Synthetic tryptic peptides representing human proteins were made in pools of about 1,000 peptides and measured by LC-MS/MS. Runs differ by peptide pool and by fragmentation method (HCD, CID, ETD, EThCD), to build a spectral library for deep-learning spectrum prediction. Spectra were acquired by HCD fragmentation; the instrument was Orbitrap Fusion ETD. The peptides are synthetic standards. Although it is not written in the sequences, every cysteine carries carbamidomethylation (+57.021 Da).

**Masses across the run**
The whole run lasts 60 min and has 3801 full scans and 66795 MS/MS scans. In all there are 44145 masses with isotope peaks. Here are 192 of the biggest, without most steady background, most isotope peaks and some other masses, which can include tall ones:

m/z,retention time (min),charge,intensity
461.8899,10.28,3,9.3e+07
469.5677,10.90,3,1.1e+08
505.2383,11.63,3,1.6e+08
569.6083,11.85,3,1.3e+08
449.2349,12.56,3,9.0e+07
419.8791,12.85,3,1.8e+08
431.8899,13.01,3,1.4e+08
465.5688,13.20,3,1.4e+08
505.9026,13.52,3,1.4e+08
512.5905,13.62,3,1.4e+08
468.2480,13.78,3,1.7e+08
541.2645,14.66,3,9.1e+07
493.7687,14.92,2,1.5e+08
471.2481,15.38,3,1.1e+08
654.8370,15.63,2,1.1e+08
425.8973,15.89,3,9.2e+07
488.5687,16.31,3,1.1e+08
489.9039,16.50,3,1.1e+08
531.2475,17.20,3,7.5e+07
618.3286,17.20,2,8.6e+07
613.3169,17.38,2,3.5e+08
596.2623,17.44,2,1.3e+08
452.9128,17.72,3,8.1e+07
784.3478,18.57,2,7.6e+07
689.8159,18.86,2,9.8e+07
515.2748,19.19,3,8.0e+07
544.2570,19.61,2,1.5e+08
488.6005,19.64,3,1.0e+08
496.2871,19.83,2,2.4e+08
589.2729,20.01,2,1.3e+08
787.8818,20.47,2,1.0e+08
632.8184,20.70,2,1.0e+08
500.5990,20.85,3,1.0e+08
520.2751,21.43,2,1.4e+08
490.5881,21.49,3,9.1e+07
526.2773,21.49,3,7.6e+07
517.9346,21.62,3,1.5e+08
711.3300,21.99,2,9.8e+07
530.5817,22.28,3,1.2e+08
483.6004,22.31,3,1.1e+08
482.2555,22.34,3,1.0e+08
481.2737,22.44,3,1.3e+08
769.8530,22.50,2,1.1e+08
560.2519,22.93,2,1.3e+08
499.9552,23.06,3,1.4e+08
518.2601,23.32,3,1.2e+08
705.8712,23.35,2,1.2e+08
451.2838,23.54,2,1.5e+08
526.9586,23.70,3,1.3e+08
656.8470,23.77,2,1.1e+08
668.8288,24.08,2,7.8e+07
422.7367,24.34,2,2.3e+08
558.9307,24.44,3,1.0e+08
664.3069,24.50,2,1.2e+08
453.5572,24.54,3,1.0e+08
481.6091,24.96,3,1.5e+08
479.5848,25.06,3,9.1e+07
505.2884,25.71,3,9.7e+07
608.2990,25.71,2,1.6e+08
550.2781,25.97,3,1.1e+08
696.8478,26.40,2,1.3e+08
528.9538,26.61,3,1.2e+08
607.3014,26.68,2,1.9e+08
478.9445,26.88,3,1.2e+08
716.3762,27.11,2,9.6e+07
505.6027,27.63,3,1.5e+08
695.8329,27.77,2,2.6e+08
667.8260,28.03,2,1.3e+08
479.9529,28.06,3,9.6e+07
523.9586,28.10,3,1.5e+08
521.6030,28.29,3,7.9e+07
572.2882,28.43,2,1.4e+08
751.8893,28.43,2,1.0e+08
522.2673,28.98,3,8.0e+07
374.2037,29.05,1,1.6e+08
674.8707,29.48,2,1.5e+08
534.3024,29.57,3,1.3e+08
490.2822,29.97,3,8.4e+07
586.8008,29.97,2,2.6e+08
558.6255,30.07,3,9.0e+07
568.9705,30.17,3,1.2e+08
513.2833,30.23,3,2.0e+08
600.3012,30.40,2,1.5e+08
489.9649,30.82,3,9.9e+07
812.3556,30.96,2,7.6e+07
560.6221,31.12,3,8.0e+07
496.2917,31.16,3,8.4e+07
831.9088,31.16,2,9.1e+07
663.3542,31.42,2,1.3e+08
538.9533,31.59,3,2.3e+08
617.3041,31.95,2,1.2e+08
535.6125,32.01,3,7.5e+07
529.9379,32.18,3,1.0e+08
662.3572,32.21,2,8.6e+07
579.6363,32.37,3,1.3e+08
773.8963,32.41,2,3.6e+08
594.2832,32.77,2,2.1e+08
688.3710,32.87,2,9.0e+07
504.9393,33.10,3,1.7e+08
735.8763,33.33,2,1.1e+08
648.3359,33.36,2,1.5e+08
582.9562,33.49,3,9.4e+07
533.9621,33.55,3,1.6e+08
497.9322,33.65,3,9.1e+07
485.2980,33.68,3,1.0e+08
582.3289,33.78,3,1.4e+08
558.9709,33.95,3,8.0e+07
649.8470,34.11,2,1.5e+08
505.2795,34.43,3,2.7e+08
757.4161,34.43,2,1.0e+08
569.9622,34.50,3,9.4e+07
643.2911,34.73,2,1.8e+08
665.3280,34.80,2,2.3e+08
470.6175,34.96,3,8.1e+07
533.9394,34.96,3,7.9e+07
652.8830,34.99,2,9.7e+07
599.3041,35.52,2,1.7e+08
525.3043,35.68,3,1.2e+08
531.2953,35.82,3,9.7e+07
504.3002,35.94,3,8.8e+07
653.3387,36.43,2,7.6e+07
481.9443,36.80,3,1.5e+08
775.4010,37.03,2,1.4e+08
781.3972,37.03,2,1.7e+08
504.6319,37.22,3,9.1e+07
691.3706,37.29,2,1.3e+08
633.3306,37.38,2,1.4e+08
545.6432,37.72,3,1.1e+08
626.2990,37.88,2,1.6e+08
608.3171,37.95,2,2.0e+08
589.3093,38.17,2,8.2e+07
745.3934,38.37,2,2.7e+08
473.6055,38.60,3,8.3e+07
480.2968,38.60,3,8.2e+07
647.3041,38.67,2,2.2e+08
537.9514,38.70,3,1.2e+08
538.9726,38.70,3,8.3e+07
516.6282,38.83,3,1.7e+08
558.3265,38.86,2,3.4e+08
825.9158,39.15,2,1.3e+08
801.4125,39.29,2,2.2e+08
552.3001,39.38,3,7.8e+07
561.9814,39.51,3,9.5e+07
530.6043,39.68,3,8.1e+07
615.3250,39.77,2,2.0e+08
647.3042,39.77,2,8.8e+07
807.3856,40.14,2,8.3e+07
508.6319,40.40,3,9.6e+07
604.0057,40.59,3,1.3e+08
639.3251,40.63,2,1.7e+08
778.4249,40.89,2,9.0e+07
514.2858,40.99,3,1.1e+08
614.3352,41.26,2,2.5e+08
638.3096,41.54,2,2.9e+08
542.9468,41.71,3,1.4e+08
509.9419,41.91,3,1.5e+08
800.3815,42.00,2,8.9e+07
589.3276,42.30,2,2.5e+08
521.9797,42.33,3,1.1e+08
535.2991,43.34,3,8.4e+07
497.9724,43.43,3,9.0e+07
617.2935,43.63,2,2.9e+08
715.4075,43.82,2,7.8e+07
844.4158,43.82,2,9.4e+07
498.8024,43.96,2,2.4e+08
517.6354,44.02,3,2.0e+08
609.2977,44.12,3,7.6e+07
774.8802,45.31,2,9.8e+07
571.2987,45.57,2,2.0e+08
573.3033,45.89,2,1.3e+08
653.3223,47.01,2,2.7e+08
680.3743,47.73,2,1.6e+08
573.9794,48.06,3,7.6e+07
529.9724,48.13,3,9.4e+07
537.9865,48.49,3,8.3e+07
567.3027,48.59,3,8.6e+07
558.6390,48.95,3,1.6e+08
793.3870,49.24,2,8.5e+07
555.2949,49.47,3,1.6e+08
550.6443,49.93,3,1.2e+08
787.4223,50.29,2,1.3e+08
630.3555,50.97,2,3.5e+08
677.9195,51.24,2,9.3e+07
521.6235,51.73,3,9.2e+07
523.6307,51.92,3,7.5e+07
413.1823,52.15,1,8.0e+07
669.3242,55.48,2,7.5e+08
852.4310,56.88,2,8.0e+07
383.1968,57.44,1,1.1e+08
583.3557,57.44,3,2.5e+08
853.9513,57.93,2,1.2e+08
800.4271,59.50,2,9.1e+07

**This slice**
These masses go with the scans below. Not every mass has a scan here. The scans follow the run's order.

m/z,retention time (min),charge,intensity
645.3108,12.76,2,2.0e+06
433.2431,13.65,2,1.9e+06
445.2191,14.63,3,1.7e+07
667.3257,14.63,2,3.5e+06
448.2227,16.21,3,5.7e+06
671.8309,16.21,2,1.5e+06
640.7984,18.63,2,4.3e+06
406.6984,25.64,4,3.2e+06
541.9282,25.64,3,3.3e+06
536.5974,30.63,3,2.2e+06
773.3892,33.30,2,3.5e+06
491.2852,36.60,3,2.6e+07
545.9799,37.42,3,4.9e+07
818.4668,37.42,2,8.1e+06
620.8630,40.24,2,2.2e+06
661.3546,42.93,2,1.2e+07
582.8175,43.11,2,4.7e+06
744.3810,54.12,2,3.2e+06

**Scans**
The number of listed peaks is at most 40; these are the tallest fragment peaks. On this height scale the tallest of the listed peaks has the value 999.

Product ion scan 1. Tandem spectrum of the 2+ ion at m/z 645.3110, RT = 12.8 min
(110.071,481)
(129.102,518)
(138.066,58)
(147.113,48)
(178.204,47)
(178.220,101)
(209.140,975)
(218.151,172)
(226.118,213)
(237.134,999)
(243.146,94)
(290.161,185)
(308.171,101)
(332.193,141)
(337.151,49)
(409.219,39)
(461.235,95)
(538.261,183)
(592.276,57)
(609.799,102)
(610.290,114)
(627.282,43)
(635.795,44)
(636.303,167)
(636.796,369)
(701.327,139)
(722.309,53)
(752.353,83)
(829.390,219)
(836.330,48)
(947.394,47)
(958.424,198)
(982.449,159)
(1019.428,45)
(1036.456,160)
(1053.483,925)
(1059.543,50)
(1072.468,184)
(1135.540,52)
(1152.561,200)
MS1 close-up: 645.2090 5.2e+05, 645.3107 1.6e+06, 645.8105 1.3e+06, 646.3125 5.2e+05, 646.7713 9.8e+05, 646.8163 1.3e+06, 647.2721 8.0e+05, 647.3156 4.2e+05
Best hit: HVATEYQENKA (0.99)
Peak identities: 218.151: y2, 332.193: y3, 461.235: y4, 752.353: y6, 982.449: y8, 1053.483: y9, 1152.561: y10, 237.134: b2, 308.171: b3, 409.219: b4, 538.261: b5, 701.327: b6, 829.390: b7, 958.424: b8, 1072.468: b9, 1036.456: y9-NH3, 290.161: b3-H2O, 592.276: b10-NH3++, 209.140: a2, 636.303: p-H2O++, 636.796: p-NH3++, 243.146: int NK, 110.071: imm. H

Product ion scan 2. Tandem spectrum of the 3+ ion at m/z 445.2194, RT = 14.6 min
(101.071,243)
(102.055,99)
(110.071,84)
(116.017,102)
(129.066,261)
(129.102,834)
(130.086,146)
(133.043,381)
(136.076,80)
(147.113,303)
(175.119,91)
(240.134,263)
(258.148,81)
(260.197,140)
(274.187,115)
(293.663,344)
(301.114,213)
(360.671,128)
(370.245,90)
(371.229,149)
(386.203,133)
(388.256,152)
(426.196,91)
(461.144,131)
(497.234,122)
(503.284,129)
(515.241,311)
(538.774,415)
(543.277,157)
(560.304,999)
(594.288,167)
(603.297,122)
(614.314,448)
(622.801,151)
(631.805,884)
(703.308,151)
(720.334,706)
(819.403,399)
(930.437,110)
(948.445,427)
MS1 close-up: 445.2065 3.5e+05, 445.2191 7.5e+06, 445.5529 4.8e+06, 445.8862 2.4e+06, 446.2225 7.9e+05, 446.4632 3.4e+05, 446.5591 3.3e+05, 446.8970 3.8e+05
Best hit: AGEKEVCGDQIK (0.99)
Peak identities: 147.113: y1, 260.197: y2, 388.256: y3, 503.284: y4, 560.304: y5, 720.334: y6, 360.671: y6++, 819.403: y7, 948.445: y8, 538.774: y9++, 603.297: y10++, 631.805: y11++, 129.066: b2, 386.203: b4, 515.241: b5, 614.314: b6, 129.102: y1-H2O, 130.086: y1-NH3, 370.245: y3-H2O, 371.229: y3-NH3, 543.277: y5-NH3, 703.308: y6-NH3, 930.437: y8-H2O, 622.801: y11-H2O++, 497.234: b5-H2O, 101.071: a2, 240.134: int EK-H2O, 258.148: int EK, 301.114: int GDQ, 461.144: int CGDQ, 102.055: imm. E, 133.043: imm. C(cam)

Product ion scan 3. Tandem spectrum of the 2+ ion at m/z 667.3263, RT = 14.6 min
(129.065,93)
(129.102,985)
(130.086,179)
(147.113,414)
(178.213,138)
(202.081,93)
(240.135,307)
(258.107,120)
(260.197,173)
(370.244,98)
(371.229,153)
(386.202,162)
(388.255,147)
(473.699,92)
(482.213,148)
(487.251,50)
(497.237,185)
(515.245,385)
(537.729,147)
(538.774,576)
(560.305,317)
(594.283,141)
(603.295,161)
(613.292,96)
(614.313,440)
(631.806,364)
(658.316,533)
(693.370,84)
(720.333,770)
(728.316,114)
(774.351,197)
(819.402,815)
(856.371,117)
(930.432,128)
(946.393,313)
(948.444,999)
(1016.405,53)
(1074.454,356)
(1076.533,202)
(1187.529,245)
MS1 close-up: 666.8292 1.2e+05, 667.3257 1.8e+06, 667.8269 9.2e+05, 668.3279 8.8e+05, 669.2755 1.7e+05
Same neutral mass as scan 2, at another charge and at about the same time. Recurring here: that scan's y3, y5, y6, y7, y8, y9++, y10++ and y11++.
Best hit: AGEKEVCGDQIK (0.99)
Peak identities: 147.113: y1, 260.197: y2, 388.255: y3, 560.305: y5, 720.333: y6, 819.402: y7, 948.444: y8, 1076.533: y9, 538.774: y9++, 603.295: y10++, 631.806: y11++, 129.065: b2, 258.107: b3, 386.202: b4, 515.245: b5, 614.313: b6, 774.351: b7, 946.393: b9, 473.699: b9++, 1074.454: b10, 537.729: b10++, 1187.529: b11, 129.102: y1-H2O, 130.086: y1-NH3, 370.244: y3-H2O, 371.229: y3-NH3, 930.432: y8-H2O, 497.237: b5-H2O, 487.251: a5, 658.316: p-H2O++

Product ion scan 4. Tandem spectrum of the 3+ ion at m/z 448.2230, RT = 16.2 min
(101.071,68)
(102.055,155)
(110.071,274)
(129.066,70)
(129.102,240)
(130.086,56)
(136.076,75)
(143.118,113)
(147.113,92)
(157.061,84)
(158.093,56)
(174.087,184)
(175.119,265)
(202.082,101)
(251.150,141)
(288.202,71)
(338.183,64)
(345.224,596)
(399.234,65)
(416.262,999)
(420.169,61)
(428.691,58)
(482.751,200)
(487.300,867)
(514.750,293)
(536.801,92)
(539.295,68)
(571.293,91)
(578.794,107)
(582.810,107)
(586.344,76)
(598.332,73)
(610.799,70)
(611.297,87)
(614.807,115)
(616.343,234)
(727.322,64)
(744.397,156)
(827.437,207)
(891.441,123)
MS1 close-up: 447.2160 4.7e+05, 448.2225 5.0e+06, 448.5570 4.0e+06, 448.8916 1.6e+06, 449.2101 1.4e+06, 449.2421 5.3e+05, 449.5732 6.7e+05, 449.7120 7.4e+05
Best hit: NSLHM(ox)QEAAGIR (0.99)
Peak identities: 175.119: y1, 288.202: y2, 345.224: y3, 416.262: y4, 487.300: y5, 616.343: y6, 744.397: y7, 891.441: y8, 514.750: y9++, 571.293: y10++, 614.807: y11++, 202.082: b2, 727.322: b6, 158.093: y1-NH3, 399.234: y4-NH3, 598.332: y6-H2O, 827.437: y8-CH4SO, 482.751: y9-CH4SO++, 539.295: y10-CH4SO++, 582.810: y11-CH4SO++, 420.169: b7-NH3++, 174.087: a2, 129.066: int AG, 251.150: int LH, 338.183: int SLH, 101.071: imm. Q, 102.055: imm. E, 110.071: imm. H

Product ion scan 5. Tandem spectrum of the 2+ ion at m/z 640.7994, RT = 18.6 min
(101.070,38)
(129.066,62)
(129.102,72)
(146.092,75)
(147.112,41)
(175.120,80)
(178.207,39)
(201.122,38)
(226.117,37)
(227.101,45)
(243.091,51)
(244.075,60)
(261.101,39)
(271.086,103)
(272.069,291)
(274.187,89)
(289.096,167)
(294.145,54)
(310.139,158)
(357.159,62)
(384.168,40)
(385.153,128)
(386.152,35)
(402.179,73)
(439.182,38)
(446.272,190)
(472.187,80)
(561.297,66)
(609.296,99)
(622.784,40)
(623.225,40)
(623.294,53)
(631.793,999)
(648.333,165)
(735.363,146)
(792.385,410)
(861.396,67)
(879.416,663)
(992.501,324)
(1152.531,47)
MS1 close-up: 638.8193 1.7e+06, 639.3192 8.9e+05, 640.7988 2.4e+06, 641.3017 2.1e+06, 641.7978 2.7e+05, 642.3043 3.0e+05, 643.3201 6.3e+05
Best hit: QCLSGSSDGTIR (0.99)
Peak identities: 175.120: y1, 446.272: y4, 561.297: y5, 648.333: y6, 735.363: y7, 792.385: y8, 879.416: y9, 992.501: y10, 1152.531: y11, 289.096: b2, 402.179: b3, 271.086: b2-H2O, 272.069: b2-NH3, 384.168: b3-H2O, 385.153: b3-NH3, 472.187: b4-NH3, 101.070: a1, 261.101: a2, 631.793: p-H2O++, 201.122: int LS, 386.152: b3-NH3 isotope

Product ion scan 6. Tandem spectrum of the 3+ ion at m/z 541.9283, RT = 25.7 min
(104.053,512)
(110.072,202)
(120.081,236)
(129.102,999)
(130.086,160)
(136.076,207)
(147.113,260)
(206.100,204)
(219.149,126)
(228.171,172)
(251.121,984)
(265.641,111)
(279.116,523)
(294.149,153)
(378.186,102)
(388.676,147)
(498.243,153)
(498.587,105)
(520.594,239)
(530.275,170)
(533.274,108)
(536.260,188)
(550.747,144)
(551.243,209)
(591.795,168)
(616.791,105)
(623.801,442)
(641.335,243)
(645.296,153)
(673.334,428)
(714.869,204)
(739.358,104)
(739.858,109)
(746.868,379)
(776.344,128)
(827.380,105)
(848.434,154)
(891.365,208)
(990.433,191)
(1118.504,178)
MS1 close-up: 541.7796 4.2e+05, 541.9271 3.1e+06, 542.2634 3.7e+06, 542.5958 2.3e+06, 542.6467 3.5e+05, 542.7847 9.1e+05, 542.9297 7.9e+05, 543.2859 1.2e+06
Best hit: MFVKQVDMDHVM(ox)K (0.99)
Peak identities: 147.113: y1, 294.149: y2, 530.275: y4, 265.641: y4++, 645.296: y5, 776.344: y6, 388.676: y6++, 891.365: y7, 990.433: y8, 1118.504: y9, 623.801: y10++, 673.334: y11++, 746.868: y12++, 498.243: y12+++, 279.116: b2, 378.186: b3, 848.434: b7, 129.102: y1-H2O, 130.086: y1-NH3, 827.380: y7-CH4SO, 550.747: y9-H2O++, 551.243: y9-NH3++, 591.795: y10-CH4SO++, 641.335: y11-CH4SO++, 714.869: y12-CH4SO++, 251.121: a2, 520.594: p-CH4SO+++, 228.171: int VK, 104.053: imm. M, 110.072: imm. H, 120.081: imm. F

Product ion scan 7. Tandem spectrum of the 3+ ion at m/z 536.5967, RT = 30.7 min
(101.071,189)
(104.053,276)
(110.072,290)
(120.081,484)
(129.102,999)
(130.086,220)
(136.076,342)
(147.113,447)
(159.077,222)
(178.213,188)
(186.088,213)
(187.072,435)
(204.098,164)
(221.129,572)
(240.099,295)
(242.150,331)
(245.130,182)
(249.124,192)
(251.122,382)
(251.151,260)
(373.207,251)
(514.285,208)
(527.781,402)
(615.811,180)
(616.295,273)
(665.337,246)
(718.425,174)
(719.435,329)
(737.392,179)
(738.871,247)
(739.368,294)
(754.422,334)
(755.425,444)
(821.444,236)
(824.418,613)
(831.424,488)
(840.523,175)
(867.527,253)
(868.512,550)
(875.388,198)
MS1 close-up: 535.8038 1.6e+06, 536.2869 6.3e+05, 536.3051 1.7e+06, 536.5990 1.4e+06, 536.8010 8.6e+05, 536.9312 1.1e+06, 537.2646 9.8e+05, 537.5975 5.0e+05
Compared with scan 6, the neutral mass is about 15.99 Da lighter. Shared peaks include that scan's y1. Moved by the same mass, divided by the ion's charge: that scan's y4 to 514.285, y7 to 875.388, y10++ to 615.811, y11++ to 665.337, y12++ to 738.871.
Best hit: MFVKQVDMDHVMK (0.99)
Peak identities: 147.113: y1, 514.285: y4, 875.388: y7, 615.811: y10++, 665.337: y11++, 738.871: y12++, 616.295: b10++, 129.102: y1-H2O, 130.086: y1-NH3, 249.124: y4-NH3++, 245.130: b4-NH3++, 831.424: b7-NH3, 251.122: a2, 101.071: imm. Q, 104.053: imm. M, 110.072: imm. H, 120.081: imm. F, 739.368: y12++ isotope

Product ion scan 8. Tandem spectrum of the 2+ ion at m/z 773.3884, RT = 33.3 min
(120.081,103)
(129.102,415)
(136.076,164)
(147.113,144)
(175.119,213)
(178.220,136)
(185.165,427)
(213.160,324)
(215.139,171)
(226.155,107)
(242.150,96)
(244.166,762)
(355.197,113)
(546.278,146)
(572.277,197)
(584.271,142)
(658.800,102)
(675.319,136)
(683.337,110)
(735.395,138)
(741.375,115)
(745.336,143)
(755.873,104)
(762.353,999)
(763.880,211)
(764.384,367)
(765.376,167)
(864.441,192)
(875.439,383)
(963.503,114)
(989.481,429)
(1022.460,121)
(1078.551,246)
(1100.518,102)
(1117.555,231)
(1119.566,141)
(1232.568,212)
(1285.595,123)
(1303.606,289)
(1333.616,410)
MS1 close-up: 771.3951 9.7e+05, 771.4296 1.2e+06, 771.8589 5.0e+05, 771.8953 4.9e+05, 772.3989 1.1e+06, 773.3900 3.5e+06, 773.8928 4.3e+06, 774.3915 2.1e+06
Best hit: LVTDQNISENWAR (0.99)
Peak identities: 175.119: y1, 546.278: y4, 675.319: y5, 762.353: y6, 875.439: y7, 989.481: y8, 1232.568: y10, 1333.616: y11, 213.160: b2, 1100.518: y9-NH3, 658.800: y11-NH3++, 185.165: a2, 764.384: p-H2O++

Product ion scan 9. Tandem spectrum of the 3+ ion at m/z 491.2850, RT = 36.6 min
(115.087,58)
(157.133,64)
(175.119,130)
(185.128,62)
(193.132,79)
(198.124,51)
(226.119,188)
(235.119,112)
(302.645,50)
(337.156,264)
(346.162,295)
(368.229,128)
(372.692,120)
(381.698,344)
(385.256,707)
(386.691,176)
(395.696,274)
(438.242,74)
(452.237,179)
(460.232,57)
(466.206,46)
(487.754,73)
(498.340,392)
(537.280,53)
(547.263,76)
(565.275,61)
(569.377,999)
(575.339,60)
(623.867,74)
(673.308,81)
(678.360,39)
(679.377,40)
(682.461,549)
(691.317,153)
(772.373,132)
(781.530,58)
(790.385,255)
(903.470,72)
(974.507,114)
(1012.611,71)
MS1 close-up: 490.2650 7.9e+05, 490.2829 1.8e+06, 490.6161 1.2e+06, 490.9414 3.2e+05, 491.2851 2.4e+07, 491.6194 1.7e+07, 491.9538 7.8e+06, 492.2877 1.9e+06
Best hit: unknown

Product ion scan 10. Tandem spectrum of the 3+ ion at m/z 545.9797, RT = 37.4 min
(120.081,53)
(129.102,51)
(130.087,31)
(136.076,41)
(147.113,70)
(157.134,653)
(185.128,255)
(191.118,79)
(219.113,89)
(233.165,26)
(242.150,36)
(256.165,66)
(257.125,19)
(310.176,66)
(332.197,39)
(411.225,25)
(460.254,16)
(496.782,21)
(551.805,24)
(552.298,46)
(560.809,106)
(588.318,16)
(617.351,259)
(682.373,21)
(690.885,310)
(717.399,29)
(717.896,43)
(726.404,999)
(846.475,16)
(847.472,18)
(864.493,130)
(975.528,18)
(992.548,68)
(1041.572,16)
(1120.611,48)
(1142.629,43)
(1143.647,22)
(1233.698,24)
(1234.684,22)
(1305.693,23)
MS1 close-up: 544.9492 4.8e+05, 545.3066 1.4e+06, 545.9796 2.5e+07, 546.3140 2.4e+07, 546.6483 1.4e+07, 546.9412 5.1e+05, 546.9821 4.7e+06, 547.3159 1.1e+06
Best hit: AIAFLQQPRSLTYK (0.99)
Peak identities: 147.113: y1, 310.176: y2, 411.225: y3, 864.493: y7, 992.548: y8, 496.782: y8++, 1120.611: y9, 560.809: y9++, 1233.698: y10, 617.351: y10++, 690.885: y11++, 726.404: y12++, 185.128: b2, 256.165: b3, 129.102: y1-H2O, 130.087: y1-NH3, 846.475: y7-H2O, 847.472: y7-NH3, 975.528: y8-NH3, 551.805: y9-H2O++, 552.298: y9-NH3++, 682.373: y11-NH3++, 717.399: y12-H2O++, 717.896: y12-NH3++, 157.134: a2, 191.118: int AF-CO, 219.113: int AF, 242.150: int LQ, 257.125: int QQ, 332.197: int IAF, 460.254: int AFLQ, 120.081: imm. F, 136.076: imm. Y, 1234.684: y10 isotope

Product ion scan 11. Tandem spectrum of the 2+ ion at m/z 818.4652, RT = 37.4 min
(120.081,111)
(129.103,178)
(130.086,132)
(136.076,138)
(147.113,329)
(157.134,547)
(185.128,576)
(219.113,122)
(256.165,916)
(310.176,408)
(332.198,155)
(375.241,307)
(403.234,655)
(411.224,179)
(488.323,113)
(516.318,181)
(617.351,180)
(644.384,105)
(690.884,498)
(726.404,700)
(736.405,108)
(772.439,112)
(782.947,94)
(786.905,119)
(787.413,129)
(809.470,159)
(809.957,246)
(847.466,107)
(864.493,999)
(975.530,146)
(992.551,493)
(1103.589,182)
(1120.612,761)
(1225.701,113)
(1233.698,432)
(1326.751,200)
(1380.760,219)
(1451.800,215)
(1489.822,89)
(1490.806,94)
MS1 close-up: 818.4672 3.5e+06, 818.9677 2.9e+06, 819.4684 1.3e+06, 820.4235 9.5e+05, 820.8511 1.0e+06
The same neutral mass as scan 10, at another charge and at about the same time. The peaks in common include scan 10's y3, y7, y8, y9, y10, y10++, y11++ and y12++.
Best hit: AIAFLQQPRSLTYK (0.99)
Peak identities: 147.113: y1, 310.176: y2, 411.224: y3, 864.493: y7, 992.551: y8, 1120.612: y9, 1233.698: y10, 617.351: y10++, 1380.760: y11, 690.884: y11++, 1451.800: y12, 726.404: y12++, 782.947: y13++, 185.128: b2, 256.165: b3, 403.234: b4, 516.318: b5, 772.439: b7, 1225.701: b11, 1326.751: b12, 1489.822: b13, 129.103: y1-H2O, 130.086: y1-NH3, 847.466: y7-NH3, 975.530: y8-NH3, 1103.589: y9-NH3, 736.405: b13-H2O++, 157.134: a2, 375.241: a4, 488.323: a5, 809.957: p-NH3++, 219.113: int AF, 332.198: int IAF, 120.081: imm. F, 136.076: imm. Y, 1490.806: b13 isotope

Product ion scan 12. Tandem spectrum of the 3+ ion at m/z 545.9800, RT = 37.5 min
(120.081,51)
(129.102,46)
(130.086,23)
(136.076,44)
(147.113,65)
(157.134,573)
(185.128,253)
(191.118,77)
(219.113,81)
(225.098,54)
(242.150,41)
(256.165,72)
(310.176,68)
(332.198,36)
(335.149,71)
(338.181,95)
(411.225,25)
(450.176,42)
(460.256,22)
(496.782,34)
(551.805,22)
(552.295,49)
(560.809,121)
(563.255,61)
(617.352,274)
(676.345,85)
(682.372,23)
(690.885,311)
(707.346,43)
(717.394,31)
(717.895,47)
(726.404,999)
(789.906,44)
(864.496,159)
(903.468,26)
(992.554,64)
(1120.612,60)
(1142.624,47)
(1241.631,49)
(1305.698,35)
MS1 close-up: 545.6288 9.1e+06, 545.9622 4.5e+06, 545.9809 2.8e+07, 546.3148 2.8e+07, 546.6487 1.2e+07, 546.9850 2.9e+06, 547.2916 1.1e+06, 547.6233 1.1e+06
The same precursor as scan 10 and at about the same time. The peaks in common include scan 10's y7, y8, y8++, y9, y9++, y10++, y11++ and y12++.
Best hit: AIAFLQQPRSLTYK (0.99)
Peak identities: 147.113: y1, 310.176: y2, 411.225: y3, 864.496: y7, 992.554: y8, 496.782: y8++, 1120.612: y9, 560.809: y9++, 617.352: y10++, 690.885: y11++, 726.404: y12++, 185.128: b2, 256.165: b3, 129.102: y1-H2O, 130.086: y1-NH3, 551.805: y9-H2O++, 552.295: y9-NH3++, 682.372: y11-NH3++, 717.394: y12-H2O++, 717.895: y12-NH3++, 157.134: a2, 191.118: int AF-CO, 219.113: int AF, 242.150: int LQ, 332.198: int IAF, 460.256: int AFLQ, 120.081: imm. F, 136.076: imm. Y

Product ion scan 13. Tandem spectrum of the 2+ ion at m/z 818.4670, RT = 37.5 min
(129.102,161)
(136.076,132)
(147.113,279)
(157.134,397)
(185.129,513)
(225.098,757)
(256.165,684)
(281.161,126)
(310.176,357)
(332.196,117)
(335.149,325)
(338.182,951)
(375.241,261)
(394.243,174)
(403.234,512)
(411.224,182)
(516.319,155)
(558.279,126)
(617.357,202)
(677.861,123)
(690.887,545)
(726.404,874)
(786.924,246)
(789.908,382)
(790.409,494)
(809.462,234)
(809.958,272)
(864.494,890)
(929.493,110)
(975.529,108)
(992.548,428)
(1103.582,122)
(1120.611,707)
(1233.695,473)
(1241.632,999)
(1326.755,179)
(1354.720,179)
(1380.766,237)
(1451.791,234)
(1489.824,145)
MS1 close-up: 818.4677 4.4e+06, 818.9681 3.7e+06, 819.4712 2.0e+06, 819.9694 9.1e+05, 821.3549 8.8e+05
Same neutral mass as scan 12, in a different charge state and at about the same time. Recurring here: scan 12's y2, y3, y7, y8, y9, y10++, y11++ and y12++.
Best hit: AIAFLQQPRSLTYK (0.99)
Peak identities: 147.113: y1, 310.176: y2, 411.224: y3, 864.494: y7, 992.548: y8, 1120.611: y9, 1233.695: y10, 617.357: y10++, 1380.766: y11, 690.887: y11++, 1451.791: y12, 726.404: y12++, 185.129: b2, 256.165: b3, 403.234: b4, 516.319: b5, 1326.755: b12, 1489.824: b13, 129.102: y1-H2O, 975.529: y8-NH3, 1103.582: y9-NH3, 157.134: a2, 375.241: a4, 809.462: p-H2O++, 809.958: p-NH3++, 332.196: int IAF, 136.076: imm. Y

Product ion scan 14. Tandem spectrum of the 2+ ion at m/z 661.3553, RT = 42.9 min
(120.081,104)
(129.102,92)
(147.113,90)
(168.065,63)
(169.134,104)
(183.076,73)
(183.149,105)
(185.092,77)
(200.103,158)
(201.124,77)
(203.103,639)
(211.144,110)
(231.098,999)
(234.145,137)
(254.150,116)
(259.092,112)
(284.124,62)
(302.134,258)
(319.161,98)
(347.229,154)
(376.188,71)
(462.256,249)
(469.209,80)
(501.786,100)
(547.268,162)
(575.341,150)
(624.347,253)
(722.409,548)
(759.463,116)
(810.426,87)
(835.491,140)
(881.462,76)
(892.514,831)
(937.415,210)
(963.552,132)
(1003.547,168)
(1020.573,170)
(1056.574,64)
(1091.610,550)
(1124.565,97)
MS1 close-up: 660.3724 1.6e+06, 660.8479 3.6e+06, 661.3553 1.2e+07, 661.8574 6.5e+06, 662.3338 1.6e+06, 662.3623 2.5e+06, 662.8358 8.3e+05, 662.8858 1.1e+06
Best hit: TEAQGIFIDLSK (0.99)
Peak identities: 147.113: y1, 234.145: y2, 347.229: y3, 462.256: y4, 575.341: y5, 722.409: y6, 835.491: y7, 892.514: y8, 1020.573: y9, 1091.610: y10, 231.098: b2, 302.134: b3, 129.102: y1-H2O, 1003.547: y9-NH3, 501.786: y9-H2O++, 284.124: b3-H2O, 469.209: b5-H2O, 203.103: a2, 200.103: int AQ, 201.124: int LS, 376.188: int FID, 120.081: imm. F

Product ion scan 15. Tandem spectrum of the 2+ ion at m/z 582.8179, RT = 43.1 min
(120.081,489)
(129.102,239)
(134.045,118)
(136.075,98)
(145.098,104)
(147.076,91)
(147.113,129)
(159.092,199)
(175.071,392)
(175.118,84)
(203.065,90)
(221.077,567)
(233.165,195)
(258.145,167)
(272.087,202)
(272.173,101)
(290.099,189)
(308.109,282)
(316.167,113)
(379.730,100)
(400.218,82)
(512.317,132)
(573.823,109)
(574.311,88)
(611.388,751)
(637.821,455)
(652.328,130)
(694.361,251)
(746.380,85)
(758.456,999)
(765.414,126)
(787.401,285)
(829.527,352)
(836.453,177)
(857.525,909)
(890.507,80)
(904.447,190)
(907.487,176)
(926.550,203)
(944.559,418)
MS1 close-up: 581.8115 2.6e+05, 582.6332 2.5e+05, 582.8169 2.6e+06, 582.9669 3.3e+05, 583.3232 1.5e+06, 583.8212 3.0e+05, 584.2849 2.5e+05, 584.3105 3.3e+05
Best hit: RLEIVFVSSD (0.99)
Peak identities: 134.045: y1, 221.077: y2, 308.109: y3, 512.317: b4, 611.388: b5, 758.456: b6, 379.730: b6++, 857.525: b7, 944.559: b8, 203.065: y2-H2O, 290.099: y3-H2O, 926.550: b8-H2O, 829.527: a7, 147.076: int SS-CO, 175.071: int SS, 120.081: imm. F

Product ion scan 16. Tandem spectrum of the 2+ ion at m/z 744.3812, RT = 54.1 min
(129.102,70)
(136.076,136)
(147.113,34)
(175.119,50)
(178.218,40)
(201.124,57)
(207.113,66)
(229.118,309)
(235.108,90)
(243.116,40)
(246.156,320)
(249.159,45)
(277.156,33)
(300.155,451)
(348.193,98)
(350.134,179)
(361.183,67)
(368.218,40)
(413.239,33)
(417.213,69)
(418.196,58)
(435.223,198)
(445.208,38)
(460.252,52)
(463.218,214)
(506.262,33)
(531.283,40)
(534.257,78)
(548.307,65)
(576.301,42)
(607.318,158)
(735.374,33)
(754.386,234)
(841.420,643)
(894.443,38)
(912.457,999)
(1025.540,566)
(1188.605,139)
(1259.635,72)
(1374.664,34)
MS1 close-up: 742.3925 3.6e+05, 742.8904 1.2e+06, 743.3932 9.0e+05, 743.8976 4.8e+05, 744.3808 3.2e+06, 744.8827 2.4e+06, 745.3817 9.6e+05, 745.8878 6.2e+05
Best hit: LDAYLASFFVDAR (0.99)
Peak identities: 175.119: y1, 246.156: y2, 361.183: y3, 460.252: y4, 607.318: y5, 754.386: y6, 841.420: y7, 912.457: y8, 1025.540: y9, 1188.605: y10, 1259.635: y11, 1374.664: y12, 229.118: b2, 300.155: b3, 463.218: b4, 576.301: b5, 894.443: y8-H2O, 445.208: b4-H2O, 201.124: a2, 435.223: a4, 548.307: a5, 735.374: p-H2O++, 207.113: int AY-CO, 235.108: int AY, 249.159: int YL-CO, 277.156: int YL, 348.193: int AYL, 350.134: int DAY, 136.076: imm. Y

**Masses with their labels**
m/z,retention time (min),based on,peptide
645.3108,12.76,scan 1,HVATEYQENKA
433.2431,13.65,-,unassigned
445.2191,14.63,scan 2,AGEKEVCGDQIK
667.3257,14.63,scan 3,AGEKEVCGDQIK
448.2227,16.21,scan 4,NSLHM(ox)QEAAGIR
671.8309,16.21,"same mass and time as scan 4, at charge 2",NSLHM(ox)QEAAGIR
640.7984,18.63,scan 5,QCLSGSSDGTIR
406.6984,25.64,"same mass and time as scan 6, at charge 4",MFVKQVDMDHVM(ox)K
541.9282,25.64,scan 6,MFVKQVDMDHVM(ox)K
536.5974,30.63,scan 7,MFVKQVDMDHVMK
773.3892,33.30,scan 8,LVTDQNISENWAR
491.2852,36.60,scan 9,unassigned
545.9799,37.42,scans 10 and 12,AIAFLQQPRSLTYK
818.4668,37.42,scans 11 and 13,AIAFLQQPRSLTYK
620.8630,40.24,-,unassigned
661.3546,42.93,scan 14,TEAQGIFIDLSK
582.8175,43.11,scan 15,RLEIVFVSSD
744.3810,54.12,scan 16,LDAYLASFFVDAR